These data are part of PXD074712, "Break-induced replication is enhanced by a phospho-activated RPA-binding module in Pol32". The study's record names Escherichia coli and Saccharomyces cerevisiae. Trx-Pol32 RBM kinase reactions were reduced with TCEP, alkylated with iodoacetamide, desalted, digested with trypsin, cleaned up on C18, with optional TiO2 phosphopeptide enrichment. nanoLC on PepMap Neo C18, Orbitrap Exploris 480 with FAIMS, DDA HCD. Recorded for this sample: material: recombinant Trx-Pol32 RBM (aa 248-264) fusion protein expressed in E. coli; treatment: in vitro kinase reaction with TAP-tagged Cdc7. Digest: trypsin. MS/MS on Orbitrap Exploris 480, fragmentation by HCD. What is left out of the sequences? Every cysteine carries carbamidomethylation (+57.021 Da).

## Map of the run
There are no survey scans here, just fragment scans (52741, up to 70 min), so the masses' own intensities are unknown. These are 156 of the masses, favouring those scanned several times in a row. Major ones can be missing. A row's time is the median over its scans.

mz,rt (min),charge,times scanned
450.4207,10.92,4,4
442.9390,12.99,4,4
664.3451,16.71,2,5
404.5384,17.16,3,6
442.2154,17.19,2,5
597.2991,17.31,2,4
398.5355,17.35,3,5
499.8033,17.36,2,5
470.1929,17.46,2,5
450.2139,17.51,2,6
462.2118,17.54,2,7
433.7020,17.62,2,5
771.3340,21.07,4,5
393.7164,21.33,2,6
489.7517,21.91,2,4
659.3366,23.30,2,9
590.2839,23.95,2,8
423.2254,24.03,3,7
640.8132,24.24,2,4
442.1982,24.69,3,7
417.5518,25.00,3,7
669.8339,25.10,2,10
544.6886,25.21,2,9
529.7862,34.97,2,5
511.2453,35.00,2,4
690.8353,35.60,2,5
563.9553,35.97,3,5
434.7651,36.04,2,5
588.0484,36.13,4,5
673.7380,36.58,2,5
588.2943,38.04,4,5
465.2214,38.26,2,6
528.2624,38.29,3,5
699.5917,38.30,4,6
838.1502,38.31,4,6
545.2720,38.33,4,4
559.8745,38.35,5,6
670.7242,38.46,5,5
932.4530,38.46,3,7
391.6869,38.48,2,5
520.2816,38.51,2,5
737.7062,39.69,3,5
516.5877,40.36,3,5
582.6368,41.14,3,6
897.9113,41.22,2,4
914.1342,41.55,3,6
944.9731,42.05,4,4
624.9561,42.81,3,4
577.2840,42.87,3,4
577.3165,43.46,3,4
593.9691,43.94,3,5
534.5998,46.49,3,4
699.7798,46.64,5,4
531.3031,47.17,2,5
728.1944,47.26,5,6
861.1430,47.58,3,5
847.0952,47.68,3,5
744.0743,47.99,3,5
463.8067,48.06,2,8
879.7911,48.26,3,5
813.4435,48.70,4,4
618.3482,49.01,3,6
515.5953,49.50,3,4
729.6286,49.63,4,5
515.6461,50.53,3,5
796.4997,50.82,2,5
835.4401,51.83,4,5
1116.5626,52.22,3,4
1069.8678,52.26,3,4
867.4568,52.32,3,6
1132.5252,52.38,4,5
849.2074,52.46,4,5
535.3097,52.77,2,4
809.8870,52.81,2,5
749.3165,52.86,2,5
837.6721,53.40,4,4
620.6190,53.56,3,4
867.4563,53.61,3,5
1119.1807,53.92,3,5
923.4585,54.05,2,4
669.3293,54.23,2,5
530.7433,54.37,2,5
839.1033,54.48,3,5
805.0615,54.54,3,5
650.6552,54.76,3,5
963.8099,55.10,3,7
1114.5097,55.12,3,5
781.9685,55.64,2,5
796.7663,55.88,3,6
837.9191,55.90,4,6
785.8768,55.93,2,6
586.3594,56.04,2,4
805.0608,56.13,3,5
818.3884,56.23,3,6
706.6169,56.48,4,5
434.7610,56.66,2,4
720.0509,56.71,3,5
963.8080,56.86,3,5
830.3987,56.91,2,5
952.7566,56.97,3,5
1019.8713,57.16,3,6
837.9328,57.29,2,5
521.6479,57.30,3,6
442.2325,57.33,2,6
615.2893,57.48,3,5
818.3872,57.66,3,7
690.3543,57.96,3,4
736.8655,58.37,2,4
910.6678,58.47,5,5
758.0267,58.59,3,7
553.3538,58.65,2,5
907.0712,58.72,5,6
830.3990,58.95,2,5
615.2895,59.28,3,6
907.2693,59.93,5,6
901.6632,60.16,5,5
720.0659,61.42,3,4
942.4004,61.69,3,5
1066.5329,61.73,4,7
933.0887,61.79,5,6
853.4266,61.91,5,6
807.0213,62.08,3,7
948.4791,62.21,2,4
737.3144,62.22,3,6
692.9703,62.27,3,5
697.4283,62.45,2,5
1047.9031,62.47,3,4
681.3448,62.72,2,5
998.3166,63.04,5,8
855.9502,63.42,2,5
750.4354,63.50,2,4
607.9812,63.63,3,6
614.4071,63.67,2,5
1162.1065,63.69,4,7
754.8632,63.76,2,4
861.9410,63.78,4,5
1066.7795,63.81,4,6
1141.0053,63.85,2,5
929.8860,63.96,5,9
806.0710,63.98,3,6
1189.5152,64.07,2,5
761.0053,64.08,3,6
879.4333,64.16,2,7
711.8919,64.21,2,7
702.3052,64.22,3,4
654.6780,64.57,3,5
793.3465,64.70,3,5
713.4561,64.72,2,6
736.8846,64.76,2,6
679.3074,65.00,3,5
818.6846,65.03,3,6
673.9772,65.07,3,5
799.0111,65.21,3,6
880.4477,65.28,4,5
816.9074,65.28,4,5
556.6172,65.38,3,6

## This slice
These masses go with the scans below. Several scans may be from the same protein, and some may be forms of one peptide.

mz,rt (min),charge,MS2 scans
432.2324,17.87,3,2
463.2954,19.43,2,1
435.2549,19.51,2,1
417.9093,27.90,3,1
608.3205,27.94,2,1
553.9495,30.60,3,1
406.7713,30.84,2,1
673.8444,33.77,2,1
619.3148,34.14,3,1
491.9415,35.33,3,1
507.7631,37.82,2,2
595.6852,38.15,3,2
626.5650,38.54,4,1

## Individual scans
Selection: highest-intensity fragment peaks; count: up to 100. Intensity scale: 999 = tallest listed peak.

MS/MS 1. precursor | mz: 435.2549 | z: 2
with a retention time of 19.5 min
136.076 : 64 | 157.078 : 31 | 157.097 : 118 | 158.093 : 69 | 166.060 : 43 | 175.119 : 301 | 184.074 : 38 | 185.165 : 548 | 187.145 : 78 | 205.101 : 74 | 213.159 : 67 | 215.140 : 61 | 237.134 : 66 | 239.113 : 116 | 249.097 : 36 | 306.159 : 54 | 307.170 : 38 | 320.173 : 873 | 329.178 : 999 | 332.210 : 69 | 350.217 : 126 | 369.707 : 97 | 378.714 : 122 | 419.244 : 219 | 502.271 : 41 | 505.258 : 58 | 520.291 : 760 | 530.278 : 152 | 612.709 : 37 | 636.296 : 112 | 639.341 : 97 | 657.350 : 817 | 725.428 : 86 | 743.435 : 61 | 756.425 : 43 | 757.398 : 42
Peaks accounted for:
ion	m/z
y1-NH3	158.09
y1	175.12
a2	185.17
int TL-CO	187.15
b2	213.16
int TL	215.14
int VH	237.13
int HT	239.11
y2	306.16
y5-H2O^2+	320.17
y5^2+	329.18
b3-H2O	332.21
b3	350.22
y6-H2O^2+	369.71
y6^2+	378.71
y3	419.24
y4	520.29
y5-H2O	639.34
y5	657.35
y6	756.43
Putative peptide: LVHTLMR (99%)

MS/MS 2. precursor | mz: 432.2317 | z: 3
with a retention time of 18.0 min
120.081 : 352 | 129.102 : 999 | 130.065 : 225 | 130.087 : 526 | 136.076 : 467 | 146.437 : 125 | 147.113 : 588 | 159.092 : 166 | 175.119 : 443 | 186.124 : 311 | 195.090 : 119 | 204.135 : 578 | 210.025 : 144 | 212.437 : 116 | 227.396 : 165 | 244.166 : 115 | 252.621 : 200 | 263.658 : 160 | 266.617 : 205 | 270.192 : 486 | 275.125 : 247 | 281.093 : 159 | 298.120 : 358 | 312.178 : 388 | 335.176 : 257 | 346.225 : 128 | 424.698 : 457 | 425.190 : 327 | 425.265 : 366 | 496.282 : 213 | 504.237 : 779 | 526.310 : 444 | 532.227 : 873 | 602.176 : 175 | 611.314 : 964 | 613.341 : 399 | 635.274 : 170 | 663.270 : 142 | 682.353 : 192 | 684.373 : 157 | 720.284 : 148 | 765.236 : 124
Peaks accounted for:
ion	m/z
y1	175.12
y4^2+	263.66
b2	270.19
y2	312.18
y3	425.27
b4	496.28
y4	526.31
b5	611.31
y5	613.34
b6	682.35
y6	684.37
Putative peptide: RIPEDASTLHR (99%)

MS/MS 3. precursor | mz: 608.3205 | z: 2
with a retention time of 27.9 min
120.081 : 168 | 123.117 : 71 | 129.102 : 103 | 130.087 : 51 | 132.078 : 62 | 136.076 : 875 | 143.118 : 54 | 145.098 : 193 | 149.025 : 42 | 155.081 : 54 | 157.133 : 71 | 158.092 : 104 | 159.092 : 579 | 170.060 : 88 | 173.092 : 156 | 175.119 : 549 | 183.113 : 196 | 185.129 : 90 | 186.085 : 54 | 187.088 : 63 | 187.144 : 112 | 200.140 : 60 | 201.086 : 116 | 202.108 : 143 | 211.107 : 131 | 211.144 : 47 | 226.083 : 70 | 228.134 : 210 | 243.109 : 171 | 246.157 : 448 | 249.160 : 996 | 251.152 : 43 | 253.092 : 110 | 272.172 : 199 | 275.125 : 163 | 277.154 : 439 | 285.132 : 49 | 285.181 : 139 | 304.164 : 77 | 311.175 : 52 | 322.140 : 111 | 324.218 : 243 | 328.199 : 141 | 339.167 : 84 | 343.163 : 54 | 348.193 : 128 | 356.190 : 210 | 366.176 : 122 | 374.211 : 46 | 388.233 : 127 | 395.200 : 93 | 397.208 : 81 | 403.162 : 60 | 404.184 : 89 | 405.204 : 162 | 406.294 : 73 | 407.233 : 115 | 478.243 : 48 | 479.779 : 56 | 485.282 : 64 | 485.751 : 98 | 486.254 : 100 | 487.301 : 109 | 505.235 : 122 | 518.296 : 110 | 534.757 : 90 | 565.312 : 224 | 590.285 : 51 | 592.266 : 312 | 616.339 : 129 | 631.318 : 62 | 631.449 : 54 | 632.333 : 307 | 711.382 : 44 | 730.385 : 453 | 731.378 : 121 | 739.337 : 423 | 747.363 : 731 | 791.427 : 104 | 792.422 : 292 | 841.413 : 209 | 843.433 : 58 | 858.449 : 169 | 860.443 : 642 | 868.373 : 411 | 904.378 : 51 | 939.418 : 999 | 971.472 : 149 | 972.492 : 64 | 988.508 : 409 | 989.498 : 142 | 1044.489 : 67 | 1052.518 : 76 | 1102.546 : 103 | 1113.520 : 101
Peaks accounted for:
ion	m/z
y1-NH3	158.09
y1	175.12
a2	200.14
b2-NH3	211.11
b2	228.13
y2	304.16
a3	328.20
b3-NH3	339.17
int LDN	343.16
b3	356.19
y3	405.20
y8-H2O^2+	485.75
y8-H2O^2+ M+1	486.25
y4	518.30
y5	632.33
y6	747.36
y7-NH3	843.43
y7	860.44
y8-NH3	971.47
y8	988.51
y9	1102.55
Putative peptide: LNQLDNLTER (99%)
Probable co-eluting peptide: GDWQNEVNVR [z=2] - y3 388.23, y4 487.30, y5 616.34, y6 730.39

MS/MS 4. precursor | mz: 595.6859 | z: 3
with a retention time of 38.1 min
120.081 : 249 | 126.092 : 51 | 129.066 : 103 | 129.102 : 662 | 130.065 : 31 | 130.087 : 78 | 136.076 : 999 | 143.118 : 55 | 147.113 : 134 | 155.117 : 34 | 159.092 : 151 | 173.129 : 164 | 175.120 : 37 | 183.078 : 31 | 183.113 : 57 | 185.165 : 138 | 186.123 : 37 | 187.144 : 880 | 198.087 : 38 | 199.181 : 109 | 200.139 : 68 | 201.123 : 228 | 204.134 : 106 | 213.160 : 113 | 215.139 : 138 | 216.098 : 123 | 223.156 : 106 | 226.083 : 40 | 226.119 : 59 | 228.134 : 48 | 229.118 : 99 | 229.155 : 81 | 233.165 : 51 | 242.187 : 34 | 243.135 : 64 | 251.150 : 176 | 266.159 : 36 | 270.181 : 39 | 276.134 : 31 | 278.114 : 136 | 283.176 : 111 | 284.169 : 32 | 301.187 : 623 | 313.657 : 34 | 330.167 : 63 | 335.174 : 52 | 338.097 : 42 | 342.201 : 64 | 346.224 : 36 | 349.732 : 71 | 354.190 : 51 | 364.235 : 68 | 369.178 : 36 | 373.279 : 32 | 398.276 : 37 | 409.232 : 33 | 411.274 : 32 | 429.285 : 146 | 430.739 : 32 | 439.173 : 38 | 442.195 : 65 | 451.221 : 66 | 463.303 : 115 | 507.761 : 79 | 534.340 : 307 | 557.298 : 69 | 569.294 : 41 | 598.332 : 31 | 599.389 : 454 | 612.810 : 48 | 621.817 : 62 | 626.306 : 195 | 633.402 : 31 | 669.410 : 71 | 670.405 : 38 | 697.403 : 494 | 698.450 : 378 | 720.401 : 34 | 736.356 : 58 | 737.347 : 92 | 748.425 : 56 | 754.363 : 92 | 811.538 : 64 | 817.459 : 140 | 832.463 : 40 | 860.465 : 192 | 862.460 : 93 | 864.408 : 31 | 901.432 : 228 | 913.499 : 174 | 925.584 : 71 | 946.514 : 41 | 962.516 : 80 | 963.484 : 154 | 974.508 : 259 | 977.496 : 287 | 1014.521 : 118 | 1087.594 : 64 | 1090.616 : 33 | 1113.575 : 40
Peaks accounted for:
ion	m/z
y1-H2O	129.10
y1-NH3	130.09
imm. Y	136.08
y1	147.11
int LV-CO	185.17
y2-H2O	186.12
int NL-CO	200.14
y2	204.13
int LV	213.16
a2	223.16
int NL	228.13
int IK	242.19
b2	251.15
int LVG	270.18
int YN	278.11
y3-H2O	283.18
y3	301.19
b3-H2O	346.22
y7^2+	349.73
b3	364.24
int VGIK	398.28
y4-H2O	411.27
y4	429.29
b7^2+	430.74
b4	463.30
b5	534.34
y6	599.39
a6	669.41
b6	697.40
y7	698.45
y8	811.54
b7	860.47
y9	925.58
a8	946.51
b8	974.51
b9	1087.59
Putative peptide: HLLVAYYNLVGIKPGK (99%)

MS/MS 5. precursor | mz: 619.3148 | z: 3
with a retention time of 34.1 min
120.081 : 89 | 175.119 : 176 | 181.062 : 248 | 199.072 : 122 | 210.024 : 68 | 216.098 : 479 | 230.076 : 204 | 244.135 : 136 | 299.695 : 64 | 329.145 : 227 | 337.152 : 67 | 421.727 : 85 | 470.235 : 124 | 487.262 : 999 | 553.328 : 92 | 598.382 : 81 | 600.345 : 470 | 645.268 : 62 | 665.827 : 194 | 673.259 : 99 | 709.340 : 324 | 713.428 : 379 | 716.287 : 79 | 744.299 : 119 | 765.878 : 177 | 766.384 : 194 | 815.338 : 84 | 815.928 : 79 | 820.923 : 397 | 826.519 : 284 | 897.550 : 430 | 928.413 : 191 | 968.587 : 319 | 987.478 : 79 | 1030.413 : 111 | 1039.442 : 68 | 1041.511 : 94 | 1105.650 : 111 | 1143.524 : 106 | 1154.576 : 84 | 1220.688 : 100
Peaks accounted for:
ion	m/z
imm. F	120.08
y1	175.12
b2-NH3	199.07
b2	216.10
y4^2+	244.14
y4-NH3	470.24
y4	487.26
y10^2+	553.33
y5	600.35
y6	713.43
y15^2+	820.92
y7	826.52
y8	897.55
y9	968.59
b10	1030.41
y10	1105.65
Putative peptide: SQGSEFDHAALILPSQR (99%)

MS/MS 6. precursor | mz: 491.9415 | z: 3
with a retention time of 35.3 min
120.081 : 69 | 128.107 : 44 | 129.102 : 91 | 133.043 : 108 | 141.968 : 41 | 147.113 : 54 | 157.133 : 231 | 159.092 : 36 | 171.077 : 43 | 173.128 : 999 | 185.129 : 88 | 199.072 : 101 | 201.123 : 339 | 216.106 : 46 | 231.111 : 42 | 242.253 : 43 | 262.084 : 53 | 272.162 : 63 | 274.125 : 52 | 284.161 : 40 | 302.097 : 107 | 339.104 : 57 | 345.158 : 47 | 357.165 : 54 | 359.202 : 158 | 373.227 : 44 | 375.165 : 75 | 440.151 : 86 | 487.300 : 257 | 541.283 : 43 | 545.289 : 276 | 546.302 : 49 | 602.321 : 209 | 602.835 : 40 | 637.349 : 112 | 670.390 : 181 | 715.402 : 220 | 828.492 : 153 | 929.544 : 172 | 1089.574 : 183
Peaks accounted for:
ion	m/z
imm. C(cam)	133.04
int LA-CO	157.13
a2	173.13
int LA	185.13
b2	201.12
int CT	262.08
b3	272.16
int AIC	345.16
y3	359.20
y4	487.30
y9^2+	545.29
y5	602.32
y11^2+	637.35
y6	715.40
y7	828.49
y8	929.54
y9	1089.57
Putative peptide: SLAICTLLDKPSR (99%)

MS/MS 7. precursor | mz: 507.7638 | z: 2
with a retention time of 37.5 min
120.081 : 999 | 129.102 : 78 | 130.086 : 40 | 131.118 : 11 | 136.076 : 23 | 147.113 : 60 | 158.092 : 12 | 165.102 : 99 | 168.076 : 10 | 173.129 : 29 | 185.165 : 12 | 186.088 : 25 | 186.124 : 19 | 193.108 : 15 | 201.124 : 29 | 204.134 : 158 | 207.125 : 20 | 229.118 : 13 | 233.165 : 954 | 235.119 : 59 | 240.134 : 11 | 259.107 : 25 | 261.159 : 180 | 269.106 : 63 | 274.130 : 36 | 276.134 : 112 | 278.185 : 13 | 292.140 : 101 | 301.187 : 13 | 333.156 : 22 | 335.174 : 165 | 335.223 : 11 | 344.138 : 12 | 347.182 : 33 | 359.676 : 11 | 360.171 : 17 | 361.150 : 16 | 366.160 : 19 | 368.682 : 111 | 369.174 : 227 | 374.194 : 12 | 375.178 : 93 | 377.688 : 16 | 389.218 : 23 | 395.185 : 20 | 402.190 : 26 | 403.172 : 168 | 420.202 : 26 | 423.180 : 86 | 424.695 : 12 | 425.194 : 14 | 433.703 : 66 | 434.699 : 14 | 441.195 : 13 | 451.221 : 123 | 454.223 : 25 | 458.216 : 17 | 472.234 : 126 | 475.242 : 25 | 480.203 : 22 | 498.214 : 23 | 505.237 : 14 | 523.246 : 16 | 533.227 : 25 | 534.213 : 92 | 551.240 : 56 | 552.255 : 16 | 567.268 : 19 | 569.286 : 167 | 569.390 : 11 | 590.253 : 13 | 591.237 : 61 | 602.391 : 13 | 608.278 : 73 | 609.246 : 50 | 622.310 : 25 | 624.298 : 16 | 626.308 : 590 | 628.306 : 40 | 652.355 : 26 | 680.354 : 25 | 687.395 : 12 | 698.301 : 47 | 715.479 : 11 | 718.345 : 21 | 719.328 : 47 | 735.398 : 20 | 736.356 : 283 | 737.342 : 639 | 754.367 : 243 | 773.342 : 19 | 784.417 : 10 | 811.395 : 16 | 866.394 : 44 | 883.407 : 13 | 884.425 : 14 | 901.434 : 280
Peaks accounted for: -
Putative peptide: unidentified

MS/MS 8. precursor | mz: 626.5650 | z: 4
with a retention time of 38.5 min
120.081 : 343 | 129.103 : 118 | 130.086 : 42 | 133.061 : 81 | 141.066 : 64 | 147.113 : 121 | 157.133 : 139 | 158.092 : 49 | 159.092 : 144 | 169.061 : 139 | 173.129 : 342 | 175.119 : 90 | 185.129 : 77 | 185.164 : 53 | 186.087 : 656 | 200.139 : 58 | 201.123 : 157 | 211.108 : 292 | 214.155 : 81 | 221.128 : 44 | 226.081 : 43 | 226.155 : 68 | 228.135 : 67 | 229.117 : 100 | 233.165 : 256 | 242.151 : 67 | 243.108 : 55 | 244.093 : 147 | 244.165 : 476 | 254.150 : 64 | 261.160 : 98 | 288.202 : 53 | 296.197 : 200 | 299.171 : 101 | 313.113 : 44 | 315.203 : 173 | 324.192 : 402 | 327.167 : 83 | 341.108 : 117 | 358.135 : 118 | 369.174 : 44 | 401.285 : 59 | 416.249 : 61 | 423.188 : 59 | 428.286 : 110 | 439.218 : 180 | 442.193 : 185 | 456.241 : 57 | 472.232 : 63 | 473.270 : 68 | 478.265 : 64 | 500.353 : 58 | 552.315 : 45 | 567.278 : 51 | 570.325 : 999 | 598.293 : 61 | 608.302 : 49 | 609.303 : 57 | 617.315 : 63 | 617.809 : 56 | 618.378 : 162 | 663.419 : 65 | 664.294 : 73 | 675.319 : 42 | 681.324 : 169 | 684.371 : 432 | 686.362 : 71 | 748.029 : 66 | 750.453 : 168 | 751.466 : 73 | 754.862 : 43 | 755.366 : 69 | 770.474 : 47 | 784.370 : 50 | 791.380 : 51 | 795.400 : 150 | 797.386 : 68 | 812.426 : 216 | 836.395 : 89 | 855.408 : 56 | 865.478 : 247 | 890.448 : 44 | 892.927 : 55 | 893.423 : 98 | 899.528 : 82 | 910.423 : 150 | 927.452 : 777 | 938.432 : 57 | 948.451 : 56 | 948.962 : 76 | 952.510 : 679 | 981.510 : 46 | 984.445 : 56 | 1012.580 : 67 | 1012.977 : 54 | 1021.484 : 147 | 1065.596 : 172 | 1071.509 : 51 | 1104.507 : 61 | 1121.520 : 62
Peaks accounted for:
ion	m/z
imm. F	120.08
y1-H2O	129.10
y1-NH3	130.09
y1	147.11
imm. W	159.09
a2	233.17
b2	261.16
y5	598.29
y10^2+	617.81
y16^3+	681.32
y18^3+	748.03
y12^2+	754.86
y12^2+ M+1	755.37
y6	784.37
y13^2+	836.40
y7	855.41
y14^2+	892.93
y14^2+ M+1	893.42
y15-NH3^2+	948.45
y8	984.45
y16-NH3^2+	1012.98
y16^2+	1021.48
y9	1121.52
Putative peptide: IFTVEQLYHHLHEAWGQHEK via the M+1 peak (99%)

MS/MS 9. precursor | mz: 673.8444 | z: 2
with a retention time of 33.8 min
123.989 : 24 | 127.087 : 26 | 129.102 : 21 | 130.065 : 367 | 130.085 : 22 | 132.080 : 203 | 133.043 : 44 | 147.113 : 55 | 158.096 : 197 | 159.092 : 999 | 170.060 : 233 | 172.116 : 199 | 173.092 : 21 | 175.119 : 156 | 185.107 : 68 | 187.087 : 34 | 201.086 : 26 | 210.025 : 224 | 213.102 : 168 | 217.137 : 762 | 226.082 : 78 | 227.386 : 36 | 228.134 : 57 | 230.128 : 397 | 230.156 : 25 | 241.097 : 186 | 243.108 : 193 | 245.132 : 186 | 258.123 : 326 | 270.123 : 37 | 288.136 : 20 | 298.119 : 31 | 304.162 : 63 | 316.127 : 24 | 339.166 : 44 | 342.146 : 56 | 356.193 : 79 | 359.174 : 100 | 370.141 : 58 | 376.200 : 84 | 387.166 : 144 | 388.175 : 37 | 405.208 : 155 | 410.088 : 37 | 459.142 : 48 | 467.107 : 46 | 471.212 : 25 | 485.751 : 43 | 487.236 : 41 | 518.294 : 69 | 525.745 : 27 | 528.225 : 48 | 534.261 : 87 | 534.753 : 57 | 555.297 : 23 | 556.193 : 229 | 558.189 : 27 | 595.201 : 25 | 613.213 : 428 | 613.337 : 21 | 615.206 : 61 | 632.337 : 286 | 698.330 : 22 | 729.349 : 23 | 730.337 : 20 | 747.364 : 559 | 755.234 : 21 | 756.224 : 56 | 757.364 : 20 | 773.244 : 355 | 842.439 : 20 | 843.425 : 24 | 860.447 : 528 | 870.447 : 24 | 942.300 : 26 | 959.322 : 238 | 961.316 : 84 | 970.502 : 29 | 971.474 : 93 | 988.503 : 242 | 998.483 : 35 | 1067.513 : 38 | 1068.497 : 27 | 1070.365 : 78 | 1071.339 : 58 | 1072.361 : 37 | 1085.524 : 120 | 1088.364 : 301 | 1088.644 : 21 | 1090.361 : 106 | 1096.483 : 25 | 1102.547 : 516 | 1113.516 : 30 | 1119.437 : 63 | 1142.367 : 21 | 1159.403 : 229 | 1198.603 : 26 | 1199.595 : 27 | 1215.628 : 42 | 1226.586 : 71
Compared with scan 3, this peptide measures about 131.05 Da heavier. Shared peaks include scan 3's y2, y3, y4, y5, y6, y7, y8 and y9. Shifted by that mass: that scan's b2 to 359.17 (b3 here), b3 to 487.24 (b4 here).
Peaks accounted for:
ion	m/z
y1	175.12
a2	217.14
b2	245.13
y2	304.16
b3-NH3	342.15
int LNQ	356.19
b3	359.17
y3	405.21
y8-H2O^2+	485.75
b4	487.24
y4	518.29
y5	632.34
y6-H2O	729.35
y6-NH3	730.34
y6	747.36
y7-H2O	842.44
y7-NH3	843.43
y7	860.45
y8-H2O	970.50
y8-NH3	971.47
y8	988.50
y9-NH3	1085.52
y9	1102.55
y10-NH3	1198.60
y10	1215.63
Putative peptide: MLNQLDNLTER (90%)

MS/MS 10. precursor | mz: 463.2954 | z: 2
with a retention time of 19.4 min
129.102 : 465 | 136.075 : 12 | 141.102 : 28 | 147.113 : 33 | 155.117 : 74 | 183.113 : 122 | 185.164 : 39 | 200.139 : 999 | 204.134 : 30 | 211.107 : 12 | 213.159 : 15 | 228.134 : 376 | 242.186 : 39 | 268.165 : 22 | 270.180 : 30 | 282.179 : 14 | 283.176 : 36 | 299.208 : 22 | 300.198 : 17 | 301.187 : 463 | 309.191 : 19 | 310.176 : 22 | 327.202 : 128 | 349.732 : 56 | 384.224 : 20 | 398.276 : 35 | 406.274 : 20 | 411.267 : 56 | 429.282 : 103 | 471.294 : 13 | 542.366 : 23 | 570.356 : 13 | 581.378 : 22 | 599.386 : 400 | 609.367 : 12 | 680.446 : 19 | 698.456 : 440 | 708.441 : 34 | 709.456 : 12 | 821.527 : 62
Compared with scan 4, this peptide measures about 859.46 Da lighter. Shared peaks include scan 4's y1, y2, y3, y4, y6, y7 and y7^2+. Moved by the same mass: that scan's b9 to 228.13 (b2 here).
Peaks accounted for:
ion	m/z
y1-H2O	129.10
y1	147.11
int LV-CO	185.16
a2	200.14
y2	204.13
b2-NH3	211.11
int LV	213.16
b2	228.13
int IK	242.19
int LVG	270.18
y3-H2O	283.18
a3	299.21
y6^2+	300.20
y3	301.19
b3-H2O	309.19
b3-NH3	310.18
b3	327.20
y7^2+	349.73
b4	384.22
int VGIK	398.28
y8^2+	406.27
y4	429.28
y5	542.37
y6	599.39
y7	698.46
Putative peptide: NLVGIKPGK (99%)

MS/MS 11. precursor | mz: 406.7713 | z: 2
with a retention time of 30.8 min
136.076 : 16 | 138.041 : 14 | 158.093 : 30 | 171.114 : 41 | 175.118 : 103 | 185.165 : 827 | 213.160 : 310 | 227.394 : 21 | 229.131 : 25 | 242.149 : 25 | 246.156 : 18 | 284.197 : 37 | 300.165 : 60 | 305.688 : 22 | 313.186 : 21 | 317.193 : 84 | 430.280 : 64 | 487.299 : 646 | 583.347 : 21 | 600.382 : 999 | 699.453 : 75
Peaks accounted for:
ion	m/z
y1-NH3	158.09
int IG	171.11
y1	175.12
a2	185.17
b2	213.16
y2-NH3	229.13
int GIA	242.15
y2	246.16
int IGI	284.20
y3-NH3	300.17
int GIAA	313.19
y3	317.19
y4	430.28
y5	487.30
y6	600.38
y7	699.45
Putative peptide: LVIGIAAR (99%)

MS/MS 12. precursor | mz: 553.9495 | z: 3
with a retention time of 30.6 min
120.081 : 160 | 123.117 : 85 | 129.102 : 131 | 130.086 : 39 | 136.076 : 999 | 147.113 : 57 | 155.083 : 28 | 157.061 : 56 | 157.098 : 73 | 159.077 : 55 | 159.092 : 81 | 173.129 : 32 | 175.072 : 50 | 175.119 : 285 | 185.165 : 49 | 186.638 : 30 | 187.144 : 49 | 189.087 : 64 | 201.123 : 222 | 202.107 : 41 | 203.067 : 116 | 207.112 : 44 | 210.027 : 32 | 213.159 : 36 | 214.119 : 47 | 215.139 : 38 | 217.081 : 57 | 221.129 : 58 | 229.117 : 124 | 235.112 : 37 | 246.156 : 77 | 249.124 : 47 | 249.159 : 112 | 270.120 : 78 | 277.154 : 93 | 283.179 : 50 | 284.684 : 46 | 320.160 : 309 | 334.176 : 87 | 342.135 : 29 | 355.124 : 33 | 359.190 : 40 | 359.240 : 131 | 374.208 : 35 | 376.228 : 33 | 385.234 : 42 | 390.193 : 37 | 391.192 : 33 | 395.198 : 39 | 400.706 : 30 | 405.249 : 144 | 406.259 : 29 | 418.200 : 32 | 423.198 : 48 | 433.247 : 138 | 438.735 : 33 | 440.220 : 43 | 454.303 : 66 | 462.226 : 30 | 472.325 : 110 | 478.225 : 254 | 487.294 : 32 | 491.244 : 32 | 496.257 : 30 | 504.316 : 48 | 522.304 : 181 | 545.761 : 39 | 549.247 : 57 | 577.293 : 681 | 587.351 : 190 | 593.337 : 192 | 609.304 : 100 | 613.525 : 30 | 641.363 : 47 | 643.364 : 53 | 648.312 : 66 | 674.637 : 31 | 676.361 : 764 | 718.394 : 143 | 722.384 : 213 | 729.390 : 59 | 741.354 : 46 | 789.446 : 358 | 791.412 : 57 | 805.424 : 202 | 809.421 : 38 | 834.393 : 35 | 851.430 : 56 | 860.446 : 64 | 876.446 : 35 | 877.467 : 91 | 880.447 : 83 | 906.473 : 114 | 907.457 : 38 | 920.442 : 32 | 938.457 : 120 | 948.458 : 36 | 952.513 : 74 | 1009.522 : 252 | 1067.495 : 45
Peaks accounted for:
ion	m/z
imm. Y	136.08
y1	175.12
y2	246.16
b3	283.18
y3	359.24
int YYL	440.22
y4	522.30
y5	593.34
b5	609.30
b6	722.38
b7-H2O	791.41
b7	809.42
y7-NH3	834.39
y7	851.43
b8-H2O	920.44
b8	938.46
b9	1067.50
Putative peptide: KPGYYLSEEAYIAR (99%)
Probable co-eluting peptide: VGYLVVSTDR [z=2] - b2 157.10, b3 320.16, y3 391.19, b4 433.25, y4 478.23, y5 577.29, y6 676.36, y7 789.45, y8 952.51

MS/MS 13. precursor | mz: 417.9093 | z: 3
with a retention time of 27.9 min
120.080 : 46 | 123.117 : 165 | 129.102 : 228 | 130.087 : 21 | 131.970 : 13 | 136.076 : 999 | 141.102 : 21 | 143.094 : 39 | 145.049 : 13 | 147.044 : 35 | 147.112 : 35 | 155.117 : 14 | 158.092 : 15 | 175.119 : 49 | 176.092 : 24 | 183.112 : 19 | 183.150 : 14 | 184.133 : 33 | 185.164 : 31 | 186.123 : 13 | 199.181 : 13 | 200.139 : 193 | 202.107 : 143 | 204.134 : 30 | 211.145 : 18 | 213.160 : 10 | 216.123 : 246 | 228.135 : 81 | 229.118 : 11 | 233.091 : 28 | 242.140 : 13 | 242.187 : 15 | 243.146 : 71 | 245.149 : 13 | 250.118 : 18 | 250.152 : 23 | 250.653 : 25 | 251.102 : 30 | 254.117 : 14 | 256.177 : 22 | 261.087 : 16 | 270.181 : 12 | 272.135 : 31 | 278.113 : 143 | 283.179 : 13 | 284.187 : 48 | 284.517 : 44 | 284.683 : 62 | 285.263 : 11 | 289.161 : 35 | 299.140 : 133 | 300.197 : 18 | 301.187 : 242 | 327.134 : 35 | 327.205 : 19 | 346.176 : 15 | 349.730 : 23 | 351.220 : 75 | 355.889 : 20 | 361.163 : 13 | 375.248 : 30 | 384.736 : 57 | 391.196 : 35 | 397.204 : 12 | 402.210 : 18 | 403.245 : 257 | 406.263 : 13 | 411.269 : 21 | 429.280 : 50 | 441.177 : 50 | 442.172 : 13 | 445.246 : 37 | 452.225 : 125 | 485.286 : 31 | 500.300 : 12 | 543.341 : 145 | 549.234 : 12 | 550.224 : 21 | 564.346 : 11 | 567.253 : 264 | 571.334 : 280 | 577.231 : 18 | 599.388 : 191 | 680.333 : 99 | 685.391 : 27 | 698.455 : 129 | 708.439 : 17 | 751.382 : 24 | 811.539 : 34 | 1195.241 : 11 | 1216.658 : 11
Compared with scan 10, this peptide measures about 326.13 Da heavier. The peaks in common include scan 10's y1, y2, y3, y4, y6, y6^2+, y7 and y7^2+.
Peaks accounted for:
ion	m/z
y1-H2O	129.10
y1-NH3	130.09
imm. Y	136.08
y1	147.11
y2-H2O	186.12
y2	204.13
int LVG	270.18
a2	299.14
y6^2+	300.20
y3	301.19
b2	327.13
int NLV	327.21
y7^2+	349.73
int YNL	391.20
y4-H2O	411.27
y4	429.28
b3	441.18
y6	599.39
y7	698.46
y8	811.54
Putative peptide: YYNLVGIKPGK (99%)

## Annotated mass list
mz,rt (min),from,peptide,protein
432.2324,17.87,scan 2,RIPEDASTLHR,recD
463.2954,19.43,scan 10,NLVGIKPGK,rsd
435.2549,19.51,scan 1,LVHTLMR,dgt
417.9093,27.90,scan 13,YYNLVGIKPGK,rsd
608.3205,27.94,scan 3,LNQLDNLTER,rsd
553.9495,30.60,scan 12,KPGYYLSEEAYIAR,dgt
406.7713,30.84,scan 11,LVIGIAAR,mtlA
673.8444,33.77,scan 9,MLNQLDNLTER,rsd
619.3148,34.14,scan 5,SQGSEFDHAALILPSQR,recD
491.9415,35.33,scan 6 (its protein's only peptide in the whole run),SLAICTLLDKPSR,hpt (rests on one peptide)
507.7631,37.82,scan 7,unassigned,-
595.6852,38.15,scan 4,HLLVAYYNLVGIKPGK,rsd
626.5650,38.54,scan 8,IFTVEQLYHHLHEAWGQHEK via the M+1 peak,dgt

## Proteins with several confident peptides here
- Scans 1, 8 and 12: 3 peptides of Deoxyguanosinetriphosphate triphosphohydrolase (dgt, Q8X8Y9). These scans cover residues 192-198, 232-245 and 285-304 of its 505 residues.
- Scans 2 and 5: 2 peptides of RecBCD enzyme subunit RecD (recD, P04993). These scans cover residues 232-242 and 541-557 of its 608 residues.
- Scans 3, 4, 9, 10 and 13: 5 peptides of Regulator of sigma D (rsd, P0AFX5). These scans cover residues 1-11 and 28-43 of its 158 residues.